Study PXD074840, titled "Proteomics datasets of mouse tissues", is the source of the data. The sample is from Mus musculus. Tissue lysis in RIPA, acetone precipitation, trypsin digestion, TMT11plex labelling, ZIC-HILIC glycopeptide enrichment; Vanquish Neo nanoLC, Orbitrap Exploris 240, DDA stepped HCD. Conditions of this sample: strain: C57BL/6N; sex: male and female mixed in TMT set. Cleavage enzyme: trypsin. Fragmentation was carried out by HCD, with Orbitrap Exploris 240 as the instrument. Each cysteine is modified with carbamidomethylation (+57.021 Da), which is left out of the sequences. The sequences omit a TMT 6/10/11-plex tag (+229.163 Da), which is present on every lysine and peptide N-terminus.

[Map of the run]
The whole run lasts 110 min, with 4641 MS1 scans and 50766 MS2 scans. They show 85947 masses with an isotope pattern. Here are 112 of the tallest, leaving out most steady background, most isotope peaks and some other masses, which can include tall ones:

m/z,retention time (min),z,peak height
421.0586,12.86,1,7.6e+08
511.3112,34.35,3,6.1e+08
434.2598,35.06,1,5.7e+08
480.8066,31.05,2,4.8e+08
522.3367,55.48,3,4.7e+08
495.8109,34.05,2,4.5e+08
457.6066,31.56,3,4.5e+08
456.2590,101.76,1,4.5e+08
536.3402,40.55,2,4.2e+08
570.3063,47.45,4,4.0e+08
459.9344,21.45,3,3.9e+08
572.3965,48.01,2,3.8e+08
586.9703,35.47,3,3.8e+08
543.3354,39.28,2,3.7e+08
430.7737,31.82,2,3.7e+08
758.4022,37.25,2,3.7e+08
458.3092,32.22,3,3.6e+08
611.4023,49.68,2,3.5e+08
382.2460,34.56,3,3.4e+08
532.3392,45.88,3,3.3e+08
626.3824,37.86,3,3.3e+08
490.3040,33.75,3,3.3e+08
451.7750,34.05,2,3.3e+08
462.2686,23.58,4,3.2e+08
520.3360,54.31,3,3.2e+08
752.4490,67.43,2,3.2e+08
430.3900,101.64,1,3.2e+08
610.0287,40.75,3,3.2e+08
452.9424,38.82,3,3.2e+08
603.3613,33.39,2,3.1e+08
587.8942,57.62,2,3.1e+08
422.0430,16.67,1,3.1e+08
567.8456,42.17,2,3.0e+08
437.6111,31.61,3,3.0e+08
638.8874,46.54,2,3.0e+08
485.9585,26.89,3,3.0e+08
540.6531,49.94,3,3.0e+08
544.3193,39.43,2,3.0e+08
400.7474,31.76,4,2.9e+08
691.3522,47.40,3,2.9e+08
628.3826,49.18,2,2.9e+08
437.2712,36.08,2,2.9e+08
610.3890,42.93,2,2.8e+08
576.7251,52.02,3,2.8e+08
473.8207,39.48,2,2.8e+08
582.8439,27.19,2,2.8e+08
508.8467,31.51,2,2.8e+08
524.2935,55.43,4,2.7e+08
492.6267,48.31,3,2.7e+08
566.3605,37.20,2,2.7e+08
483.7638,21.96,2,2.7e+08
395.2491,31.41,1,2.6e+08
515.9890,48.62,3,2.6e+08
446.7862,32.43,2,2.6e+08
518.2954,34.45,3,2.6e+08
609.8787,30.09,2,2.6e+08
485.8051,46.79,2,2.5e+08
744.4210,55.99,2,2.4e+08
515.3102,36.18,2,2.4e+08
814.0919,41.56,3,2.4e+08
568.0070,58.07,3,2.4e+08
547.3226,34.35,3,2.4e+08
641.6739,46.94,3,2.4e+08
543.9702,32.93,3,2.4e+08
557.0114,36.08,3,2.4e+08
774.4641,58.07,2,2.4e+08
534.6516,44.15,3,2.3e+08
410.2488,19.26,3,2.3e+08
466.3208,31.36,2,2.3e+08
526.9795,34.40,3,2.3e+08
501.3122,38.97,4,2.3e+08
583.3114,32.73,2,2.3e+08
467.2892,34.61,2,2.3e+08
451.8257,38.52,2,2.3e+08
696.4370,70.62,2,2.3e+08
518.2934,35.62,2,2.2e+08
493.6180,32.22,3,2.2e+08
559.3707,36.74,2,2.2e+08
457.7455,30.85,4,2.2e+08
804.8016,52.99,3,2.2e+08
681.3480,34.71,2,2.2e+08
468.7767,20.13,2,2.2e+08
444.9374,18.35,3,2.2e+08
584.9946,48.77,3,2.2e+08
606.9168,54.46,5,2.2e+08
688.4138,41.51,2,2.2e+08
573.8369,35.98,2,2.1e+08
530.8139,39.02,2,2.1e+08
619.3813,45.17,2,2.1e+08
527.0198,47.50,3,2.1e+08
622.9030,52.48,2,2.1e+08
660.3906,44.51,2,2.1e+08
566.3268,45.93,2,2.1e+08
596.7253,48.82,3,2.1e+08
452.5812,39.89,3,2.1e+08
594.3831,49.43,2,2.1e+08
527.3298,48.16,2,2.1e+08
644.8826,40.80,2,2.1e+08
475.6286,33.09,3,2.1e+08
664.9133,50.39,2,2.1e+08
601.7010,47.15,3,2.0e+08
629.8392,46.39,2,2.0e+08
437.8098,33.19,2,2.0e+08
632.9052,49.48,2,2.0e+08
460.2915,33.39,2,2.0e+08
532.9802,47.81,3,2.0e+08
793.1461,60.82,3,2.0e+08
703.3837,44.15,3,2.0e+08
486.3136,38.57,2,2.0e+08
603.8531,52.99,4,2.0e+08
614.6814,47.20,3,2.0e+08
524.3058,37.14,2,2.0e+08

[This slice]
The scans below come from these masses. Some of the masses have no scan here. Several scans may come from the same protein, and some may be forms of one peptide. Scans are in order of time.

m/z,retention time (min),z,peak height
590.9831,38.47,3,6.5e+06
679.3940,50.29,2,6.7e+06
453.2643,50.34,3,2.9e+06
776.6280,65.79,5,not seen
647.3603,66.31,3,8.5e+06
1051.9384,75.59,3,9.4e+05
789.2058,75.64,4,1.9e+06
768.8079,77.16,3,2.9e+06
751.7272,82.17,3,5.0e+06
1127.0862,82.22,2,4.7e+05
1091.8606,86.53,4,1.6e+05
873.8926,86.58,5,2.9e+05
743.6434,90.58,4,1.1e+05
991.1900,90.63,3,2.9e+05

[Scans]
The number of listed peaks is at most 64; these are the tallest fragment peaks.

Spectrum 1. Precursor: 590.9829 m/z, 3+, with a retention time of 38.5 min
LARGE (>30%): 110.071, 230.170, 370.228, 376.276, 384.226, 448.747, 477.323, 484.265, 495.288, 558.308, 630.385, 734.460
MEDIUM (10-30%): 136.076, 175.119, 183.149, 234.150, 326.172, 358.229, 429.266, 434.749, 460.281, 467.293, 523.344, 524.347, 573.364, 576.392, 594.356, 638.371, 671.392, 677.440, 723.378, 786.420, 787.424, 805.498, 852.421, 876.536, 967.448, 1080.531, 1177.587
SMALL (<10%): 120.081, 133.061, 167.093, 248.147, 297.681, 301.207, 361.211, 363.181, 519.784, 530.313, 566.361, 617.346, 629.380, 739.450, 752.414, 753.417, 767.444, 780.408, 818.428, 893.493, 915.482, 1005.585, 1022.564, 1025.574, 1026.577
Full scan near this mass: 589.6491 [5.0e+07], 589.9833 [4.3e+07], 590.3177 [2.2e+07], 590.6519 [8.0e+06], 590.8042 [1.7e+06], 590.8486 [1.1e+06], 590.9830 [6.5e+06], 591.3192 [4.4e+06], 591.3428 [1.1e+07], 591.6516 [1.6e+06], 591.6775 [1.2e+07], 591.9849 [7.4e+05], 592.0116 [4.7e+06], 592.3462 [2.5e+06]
ID: QHVPLDEYSANLR
Estimated confidence: 99%
Source protein: Isoamyl acetate-hydrolyzing esterase 1 homolog (Iah1, Q9DB29)
Assigned peaks:
110.071  imm. H
136.076  imm. Y
175.119  y1
230.170  intact tag
248.147  b2 2+
297.681  b3 2+
326.172  int(PLD)
358.229  b1
467.293  a2
495.288  b2
566.361  a3
594.356  b3
723.378  y6
852.421  y7
967.448  y8
1080.531  y9
1177.587  y10
Likely interfering peptide: AQEIDQTNDFK (3+, m/z 589.65): y1 376.276, b2 429.266, y2 523.344, b3 558.308, y3 638.371, b4 671.392, y4 752.414, b5 786.420

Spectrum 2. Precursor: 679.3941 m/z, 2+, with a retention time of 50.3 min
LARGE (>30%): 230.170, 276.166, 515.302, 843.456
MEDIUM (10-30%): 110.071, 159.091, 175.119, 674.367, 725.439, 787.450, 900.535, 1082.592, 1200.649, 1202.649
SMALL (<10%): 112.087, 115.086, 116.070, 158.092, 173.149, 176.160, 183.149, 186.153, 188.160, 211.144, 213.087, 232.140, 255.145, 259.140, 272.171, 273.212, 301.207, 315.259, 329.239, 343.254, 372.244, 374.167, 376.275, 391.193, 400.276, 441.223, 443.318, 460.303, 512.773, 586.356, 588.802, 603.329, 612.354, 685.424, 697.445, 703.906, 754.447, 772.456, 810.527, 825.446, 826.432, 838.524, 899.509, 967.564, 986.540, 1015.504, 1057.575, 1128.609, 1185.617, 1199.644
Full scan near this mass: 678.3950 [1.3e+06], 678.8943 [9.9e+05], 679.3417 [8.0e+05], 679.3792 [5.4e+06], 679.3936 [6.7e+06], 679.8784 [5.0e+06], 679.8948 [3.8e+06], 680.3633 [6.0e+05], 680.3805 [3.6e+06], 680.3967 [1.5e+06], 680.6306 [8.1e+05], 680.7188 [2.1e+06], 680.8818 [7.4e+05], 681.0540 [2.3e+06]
ID: AASGSALLWPR
Estimated confidence: 99%
Source protein: Isoamyl acetate-hydrolyzing esterase 1 homolog (Iah1, Q9DB29)
Assigned peaks:
112.087  imm. R-NH3
158.092  y1-NH3
159.091  imm. W
175.119  y1
230.170  intact tag
255.145  y2-NH3
272.171  y2
273.212  a1
301.207  b1
372.244  b2
441.223  y3-NH3
603.329  b5
674.367  b6
787.450  b7
899.509  y8
900.535  b8
986.540  y9
1057.575  y10
Likely interfering peptide: LGDPLLEDTR (2+, m/z 679.38): y2 276.166, y3 391.193, b2 400.276, b3 515.302, b4 612.354, b5 725.439, b6 838.524, y7 843.456, b7 967.564, y9 1015.504, b8 1082.592

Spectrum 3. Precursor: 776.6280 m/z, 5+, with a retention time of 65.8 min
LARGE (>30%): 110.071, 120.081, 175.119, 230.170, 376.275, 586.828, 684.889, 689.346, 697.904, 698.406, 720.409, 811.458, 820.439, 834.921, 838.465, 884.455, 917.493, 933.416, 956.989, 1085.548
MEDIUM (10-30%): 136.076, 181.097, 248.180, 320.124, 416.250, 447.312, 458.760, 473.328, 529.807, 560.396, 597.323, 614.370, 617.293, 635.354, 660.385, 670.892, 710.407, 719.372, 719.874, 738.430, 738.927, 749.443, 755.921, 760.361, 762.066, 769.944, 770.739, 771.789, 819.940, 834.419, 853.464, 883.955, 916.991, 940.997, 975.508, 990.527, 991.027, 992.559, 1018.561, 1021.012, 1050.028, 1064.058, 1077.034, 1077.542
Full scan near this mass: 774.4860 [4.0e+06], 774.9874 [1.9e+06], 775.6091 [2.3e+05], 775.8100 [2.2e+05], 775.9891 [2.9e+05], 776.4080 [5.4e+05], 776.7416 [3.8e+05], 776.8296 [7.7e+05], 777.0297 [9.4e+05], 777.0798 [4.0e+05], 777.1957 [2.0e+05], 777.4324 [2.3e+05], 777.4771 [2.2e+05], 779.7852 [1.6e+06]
ID: KGPGMENPVAVTIFFGANDSSLKDENPK
Estimated confidence: 90%
Source protein: Isoamyl acetate-hydrolyzing esterase 1 homolog (Iah1, Q9DB29)
Assigned peaks:
120.081  imm. F
230.170  intact tag
376.275  y1
473.328  y2
529.807  b6 2+
586.828  b7 2+
635.354  b8 2+
684.889  b9 2+
698.406  y4-H2O
720.409  b10 2+
738.430  y9 2+
738.927  y9 2+ isotope
769.944  b11 2+
811.458  b12-H2O 2+
916.991  y13 2+
917.493  y13 2+ isotope
990.527  y14 2+
991.027  y14 2+ isotope
1064.058  y15 2+

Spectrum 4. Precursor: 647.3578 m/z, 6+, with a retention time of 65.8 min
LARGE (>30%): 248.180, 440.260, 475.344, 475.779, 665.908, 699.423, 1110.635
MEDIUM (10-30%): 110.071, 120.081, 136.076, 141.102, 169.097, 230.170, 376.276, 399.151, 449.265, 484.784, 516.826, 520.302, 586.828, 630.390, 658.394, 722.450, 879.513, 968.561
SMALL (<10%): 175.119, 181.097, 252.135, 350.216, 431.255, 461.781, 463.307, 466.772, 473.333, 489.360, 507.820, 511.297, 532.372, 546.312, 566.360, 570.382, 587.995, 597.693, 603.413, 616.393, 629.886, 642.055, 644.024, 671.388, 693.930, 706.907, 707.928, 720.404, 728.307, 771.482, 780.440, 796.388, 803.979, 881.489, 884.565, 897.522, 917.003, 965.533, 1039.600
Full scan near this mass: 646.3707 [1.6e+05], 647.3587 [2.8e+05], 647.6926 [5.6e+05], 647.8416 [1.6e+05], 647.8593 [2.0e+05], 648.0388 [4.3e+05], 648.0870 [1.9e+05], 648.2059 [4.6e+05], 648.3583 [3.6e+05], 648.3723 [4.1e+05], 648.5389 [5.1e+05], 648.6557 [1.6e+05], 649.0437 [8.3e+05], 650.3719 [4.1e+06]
Same neutral mass as scan 3, at another charge and at about the same time. Recurring here: that scan's b7 2+, b10 2+, y1, y2 and y13 2+.
ID: KGPGMENPVAVTIFFGANDSSLKDENPK
Estimated confidence: 60%
Other candidates: other (prob. 40%)
Source protein: Isoamyl acetate-hydrolyzing esterase 1 homolog (Iah1, Q9DB29), if the peptide is right
Assigned peaks:
120.081  imm. F
230.170  intact tag
376.276  y1
473.333  y2
586.828  b7 2+
720.404  b10 2+
917.003  y13 2+

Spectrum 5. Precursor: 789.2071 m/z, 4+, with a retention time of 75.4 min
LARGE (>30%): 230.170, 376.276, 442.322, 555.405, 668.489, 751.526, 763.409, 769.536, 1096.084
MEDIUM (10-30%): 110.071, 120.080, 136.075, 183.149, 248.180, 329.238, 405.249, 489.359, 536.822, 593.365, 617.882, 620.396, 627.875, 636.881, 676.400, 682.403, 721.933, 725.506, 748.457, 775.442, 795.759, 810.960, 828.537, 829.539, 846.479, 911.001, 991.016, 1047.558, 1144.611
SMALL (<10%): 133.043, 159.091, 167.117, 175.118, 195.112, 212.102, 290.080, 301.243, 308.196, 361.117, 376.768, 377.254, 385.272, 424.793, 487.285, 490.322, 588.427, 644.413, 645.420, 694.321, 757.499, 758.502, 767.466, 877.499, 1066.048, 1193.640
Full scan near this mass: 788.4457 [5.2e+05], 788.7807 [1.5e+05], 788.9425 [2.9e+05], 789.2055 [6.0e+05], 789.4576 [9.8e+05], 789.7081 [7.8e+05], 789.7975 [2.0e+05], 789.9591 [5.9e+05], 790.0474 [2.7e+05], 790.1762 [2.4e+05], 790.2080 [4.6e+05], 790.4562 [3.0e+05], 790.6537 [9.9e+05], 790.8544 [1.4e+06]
ID: VILITPPPLCEAAWEKECVLK
Estimated confidence: 99%
Source protein: Isoamyl acetate-hydrolyzing esterase 1 homolog (Iah1, Q9DB29)
Assigned peaks:
133.043  imm. C(cam)
159.091  imm. W
167.117  int(PP-CO)
195.112  int(PP)
230.170  intact tag
290.080  int(CE)
301.243  a1
308.196  int(PPL)
329.238  b1
361.117  int(CEA)
376.276  y1
405.249  int(PPPL)
442.322  b2
489.359  y2
555.405  b3
588.427  y3
617.882  y6 2+
668.489  b4
682.403  y7 2+
694.321  int(PPPLCE)
748.457  y4
751.526  b5-H2O
763.409  y15 3+
769.536  b5
775.442  y8 2+
795.759  y16 3+
810.960  y9 2+
846.479  y10 2+
877.499  y5
911.001  y11 2+
991.016  y12 2+
1047.558  y13 2+
1096.084  y14 2+
1144.611  y15 2+
Likely interfering peptide: TLISLAPGSPNPSMFPFK (3+, m/z 788.11): y3 620.396, b4 644.413, b5 757.499, y4 767.466, b6 828.537

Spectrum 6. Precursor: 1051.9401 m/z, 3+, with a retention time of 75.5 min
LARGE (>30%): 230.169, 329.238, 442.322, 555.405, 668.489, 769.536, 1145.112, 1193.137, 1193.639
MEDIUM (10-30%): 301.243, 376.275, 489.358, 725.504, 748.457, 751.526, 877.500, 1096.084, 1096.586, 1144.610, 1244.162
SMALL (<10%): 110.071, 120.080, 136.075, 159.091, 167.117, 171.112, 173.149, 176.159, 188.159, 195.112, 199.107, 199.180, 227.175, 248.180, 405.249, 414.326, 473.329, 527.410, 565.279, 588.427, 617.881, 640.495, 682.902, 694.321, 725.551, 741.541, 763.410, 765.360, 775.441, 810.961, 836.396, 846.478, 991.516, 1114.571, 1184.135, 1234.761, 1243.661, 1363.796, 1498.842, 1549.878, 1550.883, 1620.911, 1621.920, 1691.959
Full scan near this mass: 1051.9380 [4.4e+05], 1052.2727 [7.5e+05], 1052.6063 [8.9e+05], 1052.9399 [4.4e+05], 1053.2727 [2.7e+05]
The same neutral mass as scan 5, at another charge and at about the same time. Shared peaks include scan 5's y4, y5, y6 2+, y8 2+, y9 2+, y10 2+, y14 2+ and y15 2+.
ID: VILITPPPLCEAAWEKECVLK
Estimated confidence: 99%
Source protein: Isoamyl acetate-hydrolyzing esterase 1 homolog (Iah1, Q9DB29)
Assigned peaks:
159.091  imm. W
167.117  int(PP-CO)
171.112  int(TP-CO)
195.112  int(PP)
199.107  int(TP)
199.180  int(IL-CO)
227.175  int(IL)
230.169  intact tag
301.243  a1
329.238  b1
376.275  y1
405.249  int(PPPL)
414.326  a2
442.322  b2
489.358  y2
527.410  a3
555.405  b3
565.279  int(PPPLC)
588.427  y3
617.881  y6 2+
640.495  a4
668.489  b4
694.321  int(PPPLCE)
741.541  a5
748.457  y4
751.526  b5-H2O
769.536  b5
775.441  y8 2+
810.961  y9 2+
846.478  y10 2+
877.500  y5
1096.084  y14 2+
1096.586  y14 2+ isotope
1144.610  y15 2+
1145.112  y15 2+ isotope
1184.135  y16-H2O 2+
1193.137  y16 2+
1193.639  y16 2+ isotope
1234.761  y6
1243.661  y17 2+
1244.162  y17 2+ isotope
1363.796  y7
1549.878  y8
1550.883  y8 isotope
1620.911  y9
1621.920  y9 isotope
1691.959  y10

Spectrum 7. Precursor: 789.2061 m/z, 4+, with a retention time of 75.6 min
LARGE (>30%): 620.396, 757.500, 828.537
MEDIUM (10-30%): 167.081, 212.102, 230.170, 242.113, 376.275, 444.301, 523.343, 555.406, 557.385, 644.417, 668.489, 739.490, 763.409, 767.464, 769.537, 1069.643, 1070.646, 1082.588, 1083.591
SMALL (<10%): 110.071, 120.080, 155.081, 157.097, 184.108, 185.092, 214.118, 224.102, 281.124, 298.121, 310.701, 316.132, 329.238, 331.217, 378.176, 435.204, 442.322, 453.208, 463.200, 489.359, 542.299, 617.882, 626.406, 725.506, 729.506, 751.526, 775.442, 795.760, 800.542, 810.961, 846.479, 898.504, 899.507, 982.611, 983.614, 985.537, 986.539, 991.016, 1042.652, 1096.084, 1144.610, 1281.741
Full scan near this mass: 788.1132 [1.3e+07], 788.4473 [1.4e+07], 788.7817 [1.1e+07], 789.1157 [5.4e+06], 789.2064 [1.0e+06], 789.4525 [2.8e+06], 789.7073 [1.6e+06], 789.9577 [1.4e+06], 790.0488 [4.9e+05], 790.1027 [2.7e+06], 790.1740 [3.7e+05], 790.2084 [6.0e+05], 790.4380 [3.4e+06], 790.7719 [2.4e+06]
Same neutral mass as scan 6, in a different charge state and at about the same time. Shared peaks include that scan's y1, y2, y6 2+, y8 2+, y9 2+, y10 2+, y14 2+ and y15 2+.
ID: VILITPPPLCEAAWEKECVLK
Estimated confidence: 99%
Source protein: Isoamyl acetate-hydrolyzing esterase 1 homolog (Iah1, Q9DB29)
Assigned peaks:
230.170  intact tag
329.238  b1
376.275  y1
442.322  b2
489.359  y2
555.406  b3
617.882  y6 2+
668.489  b4
751.526  b5-H2O
763.409  y15 3+
769.537  b5
775.442  y8 2+
795.760  y16 3+
810.961  y9 2+
846.479  y10 2+
991.016  y12 2+
1096.084  y14 2+
1144.610  y15 2+
Likely interfering peptide: TLISLAPGSPNPSMFPFK (3+, m/z 788.11): b2 444.301, y2 523.343, b3 557.385, y3 620.396, b4 644.417, b5 757.500, y4 767.464, b6 828.537, y5 898.504, b8 982.611, y6 985.537, b9 1069.643, y7 1082.588

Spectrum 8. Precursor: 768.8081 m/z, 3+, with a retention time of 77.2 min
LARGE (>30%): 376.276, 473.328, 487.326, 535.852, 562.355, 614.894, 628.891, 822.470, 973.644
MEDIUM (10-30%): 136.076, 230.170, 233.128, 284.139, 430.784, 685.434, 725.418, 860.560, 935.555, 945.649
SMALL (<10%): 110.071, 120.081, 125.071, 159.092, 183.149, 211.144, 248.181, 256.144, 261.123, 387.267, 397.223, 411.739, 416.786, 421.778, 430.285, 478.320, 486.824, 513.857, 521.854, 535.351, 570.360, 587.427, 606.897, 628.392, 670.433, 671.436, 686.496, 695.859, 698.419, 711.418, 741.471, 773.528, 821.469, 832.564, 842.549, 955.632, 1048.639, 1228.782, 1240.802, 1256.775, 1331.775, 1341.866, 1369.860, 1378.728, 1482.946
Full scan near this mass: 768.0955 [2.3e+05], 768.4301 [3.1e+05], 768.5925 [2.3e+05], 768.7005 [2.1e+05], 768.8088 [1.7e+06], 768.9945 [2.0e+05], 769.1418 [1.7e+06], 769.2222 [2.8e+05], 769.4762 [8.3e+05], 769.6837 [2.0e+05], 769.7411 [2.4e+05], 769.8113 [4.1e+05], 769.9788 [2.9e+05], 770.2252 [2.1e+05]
ID: KVSSLPWLLPYWK
Estimated confidence: 99%
Source protein: Isoamyl acetate-hydrolyzing esterase 1 homolog (Iah1, Q9DB29)
Assigned peaks:
136.076  imm. Y
159.092  imm. W
183.149  int(LP-CO)
211.144  int(LP)
230.170  intact tag
233.128  int(PY-CO)
256.144  int(PW-CO)
261.123  int(PY)
284.139  int(PW)
376.276  y1
387.267  b3 2+
397.223  int(LPW)
411.739  y4 2+
421.778  b4-H2O 2+
430.784  b4 2+
478.320  b5-H2O 2+
487.326  b5 2+
535.852  b6 2+
562.355  y2
587.427  b1
628.891  b7 2+
685.434  b8 2+
686.496  b2
725.418  y3
773.528  b3
822.470  y4
832.564  a4
842.549  b4-H2O
860.560  b4
935.555  y5
945.649  a5
955.632  b5-H2O
973.644  b5
1048.639  y6
1228.782  a7
1256.775  b7
1331.775  y8
1341.866  a8
1369.860  b8
1482.946  b9

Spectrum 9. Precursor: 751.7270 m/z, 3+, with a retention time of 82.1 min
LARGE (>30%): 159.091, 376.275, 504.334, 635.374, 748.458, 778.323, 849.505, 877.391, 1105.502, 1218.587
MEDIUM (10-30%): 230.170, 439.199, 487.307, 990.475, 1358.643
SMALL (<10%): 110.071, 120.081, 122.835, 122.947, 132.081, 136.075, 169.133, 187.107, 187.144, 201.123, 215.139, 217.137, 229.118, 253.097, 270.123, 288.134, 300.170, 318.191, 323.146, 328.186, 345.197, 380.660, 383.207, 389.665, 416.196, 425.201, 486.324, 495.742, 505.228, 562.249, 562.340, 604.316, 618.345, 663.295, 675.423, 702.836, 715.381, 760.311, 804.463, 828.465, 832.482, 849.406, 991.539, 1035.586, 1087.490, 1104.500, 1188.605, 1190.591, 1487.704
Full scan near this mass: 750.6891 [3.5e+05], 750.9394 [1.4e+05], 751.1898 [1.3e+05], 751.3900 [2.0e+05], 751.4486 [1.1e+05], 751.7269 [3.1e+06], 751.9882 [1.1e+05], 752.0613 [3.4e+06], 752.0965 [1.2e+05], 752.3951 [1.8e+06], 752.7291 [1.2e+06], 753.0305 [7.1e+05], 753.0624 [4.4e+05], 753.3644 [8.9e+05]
ID: DCGTDVLDLWTLMQK
Estimated confidence: 99%
Source protein: Isoamyl acetate-hydrolyzing esterase 1 homolog (Iah1, Q9DB29)
Assigned peaks:
159.091  imm. W
187.144  int(TL-CO)
201.123  int(LD-CO)
215.139  int(TL)
229.118  int(LD)
230.170  intact tag
270.123  int(WT-H2O)
288.134  int(WT)
300.170  int(LW)
318.191  y3 2+
328.186  int(DVL)
345.197  b1
376.275  y1
486.324  y2-H2O
487.307  y2-NH3
504.334  y2
505.228  b2
562.249  b3
618.345  y3-NH3
635.374  y3
663.295  b4
748.458  y4
760.311  b5-H2O
778.323  b5
832.482  y5-NH3
849.505  y5
877.391  b6
990.475  b7
1035.586  y6
1087.490  b8-H2O
1105.502  b8
1190.591  a9
1218.587  b9
1487.704  b11-H2O

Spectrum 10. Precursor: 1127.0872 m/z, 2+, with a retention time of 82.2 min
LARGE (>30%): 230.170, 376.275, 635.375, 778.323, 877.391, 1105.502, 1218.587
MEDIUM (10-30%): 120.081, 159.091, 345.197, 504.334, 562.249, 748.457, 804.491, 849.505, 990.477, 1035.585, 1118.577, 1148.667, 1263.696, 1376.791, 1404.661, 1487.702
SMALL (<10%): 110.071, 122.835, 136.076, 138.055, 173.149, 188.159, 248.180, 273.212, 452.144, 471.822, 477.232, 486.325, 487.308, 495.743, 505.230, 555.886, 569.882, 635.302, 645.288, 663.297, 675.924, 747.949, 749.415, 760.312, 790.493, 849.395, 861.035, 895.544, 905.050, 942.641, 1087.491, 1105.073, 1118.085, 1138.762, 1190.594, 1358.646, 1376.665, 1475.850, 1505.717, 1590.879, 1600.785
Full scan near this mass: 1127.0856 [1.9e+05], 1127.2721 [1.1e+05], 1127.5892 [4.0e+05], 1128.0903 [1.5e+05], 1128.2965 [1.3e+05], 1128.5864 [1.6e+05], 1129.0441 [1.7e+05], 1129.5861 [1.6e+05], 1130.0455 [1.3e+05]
The same neutral mass as scan 9, in a different charge state and at about the same time. The peaks in common include scan 9's b8, b9, y1, y2, y3, y4, y5 and y6.
ID: DCGTDVLDLWTLMQK
Estimated confidence: 99%
Source protein: Isoamyl acetate-hydrolyzing esterase 1 homolog (Iah1, Q9DB29)
Assigned peaks:
159.091  imm. W
230.170  intact tag
345.197  b1
376.275  y1
477.232  a2
486.325  y2-H2O
487.308  y2-NH3
504.334  y2
505.230  b2
562.249  b3
635.302  a4
635.375  y3
645.288  b4-H2O
663.297  b4
748.457  y4
760.312  b5-H2O
778.323  b5
849.395  a6
849.505  y5
877.391  b6
990.477  b7
1035.585  y6
1087.491  b8-H2O
1105.502  b8
1118.085  precursor-H2O 2+
1118.577  precursor-NH3 2+
1148.667  y7
1190.594  a9
1218.587  b9
1263.696  y8
1376.665  a10
1376.791  y9
1404.661  b10
1475.850  y10
1487.702  b11-H2O
1505.717  b11
1590.879  y11
1600.785  b12-H2O

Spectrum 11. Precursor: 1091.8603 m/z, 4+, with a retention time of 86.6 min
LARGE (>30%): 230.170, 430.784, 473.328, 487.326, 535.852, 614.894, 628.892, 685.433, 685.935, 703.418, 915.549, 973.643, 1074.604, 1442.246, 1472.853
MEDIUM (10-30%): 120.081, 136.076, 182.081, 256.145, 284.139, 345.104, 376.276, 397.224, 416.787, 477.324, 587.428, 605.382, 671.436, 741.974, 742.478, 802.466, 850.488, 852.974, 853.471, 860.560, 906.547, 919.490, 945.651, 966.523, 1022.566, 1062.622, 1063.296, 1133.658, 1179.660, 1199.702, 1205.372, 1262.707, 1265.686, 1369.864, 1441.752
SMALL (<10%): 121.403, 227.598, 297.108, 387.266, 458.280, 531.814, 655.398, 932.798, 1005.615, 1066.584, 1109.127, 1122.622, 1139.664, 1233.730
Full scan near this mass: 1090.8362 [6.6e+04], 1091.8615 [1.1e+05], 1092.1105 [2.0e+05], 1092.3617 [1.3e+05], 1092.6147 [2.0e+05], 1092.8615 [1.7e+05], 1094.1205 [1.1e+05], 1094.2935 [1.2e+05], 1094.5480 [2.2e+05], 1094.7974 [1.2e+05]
Relative to scan 8, the neutral mass is about 2060.01 Da heavier. Shared peaks include that scan's b4, b4 2+, b5, b5 2+, b6 2+, b7 2+, b8 and b8 2+. Moved by the same mass, divided by the ion's charge: that scan's y4 2+ to 1441.752 (y21 2+ here).
ID: KVSSLPWLLPYWKDVEEAKPELSLLGDGDY
Estimated confidence: 90%
Source protein: Isoamyl acetate-hydrolyzing esterase 1 homolog (Iah1, Q9DB29)
Assigned peaks:
136.076  imm. Y
182.081  y1
230.170  intact tag
297.108  y2
345.104  int(GDGD)
387.266  b3 2+
397.224  int(LPW)
430.784  b4 2+
487.326  b5 2+
535.852  b6 2+
587.428  b1
628.892  b7 2+
655.398  int(EAKP)
685.433  b8 2+
685.935  b8 2+ isotope
741.974  b9 2+
742.478  b9 2+ isotope
860.560  b4
919.490  int(PYWKD)
945.651  a5
973.643  b5
1369.864  b8
1441.752  y21 2+
1442.246  y21 2+ isotope

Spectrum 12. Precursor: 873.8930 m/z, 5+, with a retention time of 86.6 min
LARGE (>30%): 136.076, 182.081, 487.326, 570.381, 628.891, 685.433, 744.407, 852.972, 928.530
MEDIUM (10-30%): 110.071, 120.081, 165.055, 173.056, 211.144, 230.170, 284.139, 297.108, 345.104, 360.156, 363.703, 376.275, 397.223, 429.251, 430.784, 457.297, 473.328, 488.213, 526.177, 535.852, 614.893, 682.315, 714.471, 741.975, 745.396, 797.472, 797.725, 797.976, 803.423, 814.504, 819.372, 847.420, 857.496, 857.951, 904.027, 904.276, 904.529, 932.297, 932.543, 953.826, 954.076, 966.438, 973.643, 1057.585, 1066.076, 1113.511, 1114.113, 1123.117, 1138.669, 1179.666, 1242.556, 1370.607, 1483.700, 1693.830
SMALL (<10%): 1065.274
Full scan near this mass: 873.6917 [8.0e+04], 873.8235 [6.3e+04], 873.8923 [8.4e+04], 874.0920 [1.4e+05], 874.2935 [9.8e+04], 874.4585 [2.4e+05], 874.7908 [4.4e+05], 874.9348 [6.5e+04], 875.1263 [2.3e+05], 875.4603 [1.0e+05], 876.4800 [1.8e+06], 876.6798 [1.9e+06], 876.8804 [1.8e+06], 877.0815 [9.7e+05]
ID: KVSSLPWLLPYWKDVEEAKPELSLLGDGDY as its M+1 isotope
Estimated confidence: 90%
Source protein: Isoamyl acetate-hydrolyzing esterase 1 homolog (Iah1, Q9DB29)
Assigned peaks:
136.076  imm. Y
182.081  y1
230.170  intact tag
297.108  y2
345.104  int(GDGD)
397.223  int(LPW)
430.784  b4 2+
487.326  b5 2+
526.177  y5
535.852  b6 2+
628.891  b7 2+
685.433  b8 2+
741.975  b9 2+
973.643  b5

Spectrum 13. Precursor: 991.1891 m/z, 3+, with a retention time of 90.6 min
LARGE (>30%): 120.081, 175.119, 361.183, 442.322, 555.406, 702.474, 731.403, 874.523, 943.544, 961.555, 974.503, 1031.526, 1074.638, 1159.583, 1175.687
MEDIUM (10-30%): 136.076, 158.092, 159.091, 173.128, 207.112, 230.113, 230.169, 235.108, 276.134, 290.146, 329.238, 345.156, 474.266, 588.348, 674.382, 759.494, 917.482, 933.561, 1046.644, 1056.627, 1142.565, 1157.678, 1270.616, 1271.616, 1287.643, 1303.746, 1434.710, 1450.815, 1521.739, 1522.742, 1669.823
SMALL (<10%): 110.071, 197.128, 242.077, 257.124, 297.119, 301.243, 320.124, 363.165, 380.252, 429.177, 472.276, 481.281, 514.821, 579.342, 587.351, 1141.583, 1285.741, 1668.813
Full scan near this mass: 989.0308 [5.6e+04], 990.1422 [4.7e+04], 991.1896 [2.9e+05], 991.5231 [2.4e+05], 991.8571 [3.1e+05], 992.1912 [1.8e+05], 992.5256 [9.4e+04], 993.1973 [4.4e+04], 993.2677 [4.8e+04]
ID: VLLFGDSITQFSFQQGGWGSLLADR
Estimated confidence: 99%
Source protein: Isoamyl acetate-hydrolyzing esterase 1 homolog (Iah1, Q9DB29)
Assigned peaks:
120.081  imm. F
158.092  y1-NH3
159.091  imm. W
175.119  y1
207.112  int(FS-CO)
230.113  int(TQ)
230.169  intact tag
235.108  int(FS)
257.124  int(QQ)
276.134  int(QF)
290.146  y2
301.243  a1
320.124  int(FGD)
329.238  b1
345.156  int(QFS-H2O)
361.183  y3
363.165  int(QFS)
442.322  b2
474.266  y4
555.406  b3
587.351  y5
674.382  y6
702.474  b4
731.403  y7
759.494  b5
874.523  b6
917.482  y8
933.561  a7
943.544  b7-H2O
961.555  b7
974.503  y9
1031.526  y10
1046.644  a8
1056.627  b8-H2O
1074.638  b8
1141.583  y11-H2O
1142.565  y11-NH3
1157.678  b9-H2O
1159.583  y11
1175.687  b9
1270.616  y12-NH3
1271.616  y12-NH3 isotope
1285.741  b10-H2O
1287.643  y12
1303.746  b10
1434.710  y13
1450.815  b11
1521.739  y14
1522.742  y14 isotope
1668.813  y15
1669.823  y15 isotope

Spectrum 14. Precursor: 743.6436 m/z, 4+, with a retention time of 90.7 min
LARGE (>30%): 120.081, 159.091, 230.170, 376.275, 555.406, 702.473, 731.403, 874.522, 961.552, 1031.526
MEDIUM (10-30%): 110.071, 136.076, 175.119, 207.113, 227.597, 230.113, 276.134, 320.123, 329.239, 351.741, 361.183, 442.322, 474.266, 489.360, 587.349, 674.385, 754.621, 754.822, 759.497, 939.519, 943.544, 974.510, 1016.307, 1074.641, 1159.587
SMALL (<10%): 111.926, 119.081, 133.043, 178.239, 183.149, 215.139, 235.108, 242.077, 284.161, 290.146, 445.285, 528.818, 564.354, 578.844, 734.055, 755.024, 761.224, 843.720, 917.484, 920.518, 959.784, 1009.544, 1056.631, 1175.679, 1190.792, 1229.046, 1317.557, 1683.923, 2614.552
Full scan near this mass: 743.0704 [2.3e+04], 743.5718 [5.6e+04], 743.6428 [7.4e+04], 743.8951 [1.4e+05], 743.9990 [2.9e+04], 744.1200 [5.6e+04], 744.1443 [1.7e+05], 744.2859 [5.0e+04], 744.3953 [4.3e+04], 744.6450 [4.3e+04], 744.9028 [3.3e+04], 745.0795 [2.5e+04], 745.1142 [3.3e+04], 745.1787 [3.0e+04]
Same neutral mass as scan 13, in a different charge state and at about the same time. Recurring here: that scan's y4, y5, y6, y7, y8, y9, y10 and y11.
ID: VLLFGDSITQFSFQQGGWGSLLADR
Estimated confidence: 99%
Source protein: Isoamyl acetate-hydrolyzing esterase 1 homolog (Iah1, Q9DB29)
Assigned peaks:
120.081  imm. F
159.091  imm. W
175.119  y1
207.113  int(FS-CO)
215.139  int(IT)
230.113  int(TQ)
230.170  intact tag
235.108  int(FS)
276.134  int(QF)
290.146  y2
320.123  int(FGD)
329.239  b1
361.183  y3
442.322  b2
474.266  y4
555.406  b3
587.349  y5
674.385  y6
702.473  b4
731.403  y7
759.497  b5
874.522  b6
917.484  y8
943.544  b7-H2O
961.552  b7
974.510  y9
1031.526  y10
1056.631  b8-H2O
1074.641  b8
1159.587  y11
1175.679  b9

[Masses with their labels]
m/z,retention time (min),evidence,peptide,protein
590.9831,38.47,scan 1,QHVPLDEYSANLR,Iah1
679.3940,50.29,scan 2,AASGSALLWPR,Iah1
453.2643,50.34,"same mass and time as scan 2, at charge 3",AASGSALLWPR,Iah1
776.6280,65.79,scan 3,KGPGMENPVAVTIFFGANDSSLKDENPK,Iah1
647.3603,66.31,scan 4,KGPGMENPVAVTIFFGANDSSLKDENPK (uncertain),"Iah1, if the peptide is right"
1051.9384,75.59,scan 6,VILITPPPLCEAAWEKECVLK,Iah1
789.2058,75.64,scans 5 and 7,VILITPPPLCEAAWEKECVLK,Iah1
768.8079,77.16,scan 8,KVSSLPWLLPYWK,Iah1
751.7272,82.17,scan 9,DCGTDVLDLWTLMQK,Iah1
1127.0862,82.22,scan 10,DCGTDVLDLWTLMQK,Iah1
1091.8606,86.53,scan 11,KVSSLPWLLPYWKDVEEAKPELSLLGDGDY,Iah1
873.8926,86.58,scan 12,KVSSLPWLLPYWKDVEEAKPELSLLGDGDY as its M+1 isotope,Iah1
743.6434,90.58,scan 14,VLLFGDSITQFSFQQGGWGSLLADR,Iah1
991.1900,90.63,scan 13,VLLFGDSITQFSFQQGGWGSLLADR,Iah1

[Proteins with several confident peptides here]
- Scans 1, 2, 3, 5, 6, 7, 8, 9, 10, 11, 12, 13 and 14: 8 peptides of Isoamyl acetate-hydrolyzing esterase 1 homolog (Iah1, Q9DB29). These scans cover residues 7-42, 72-112, 128-148, 172-186 and 220-249 of its 249 residues. Scan 4 may belong here too.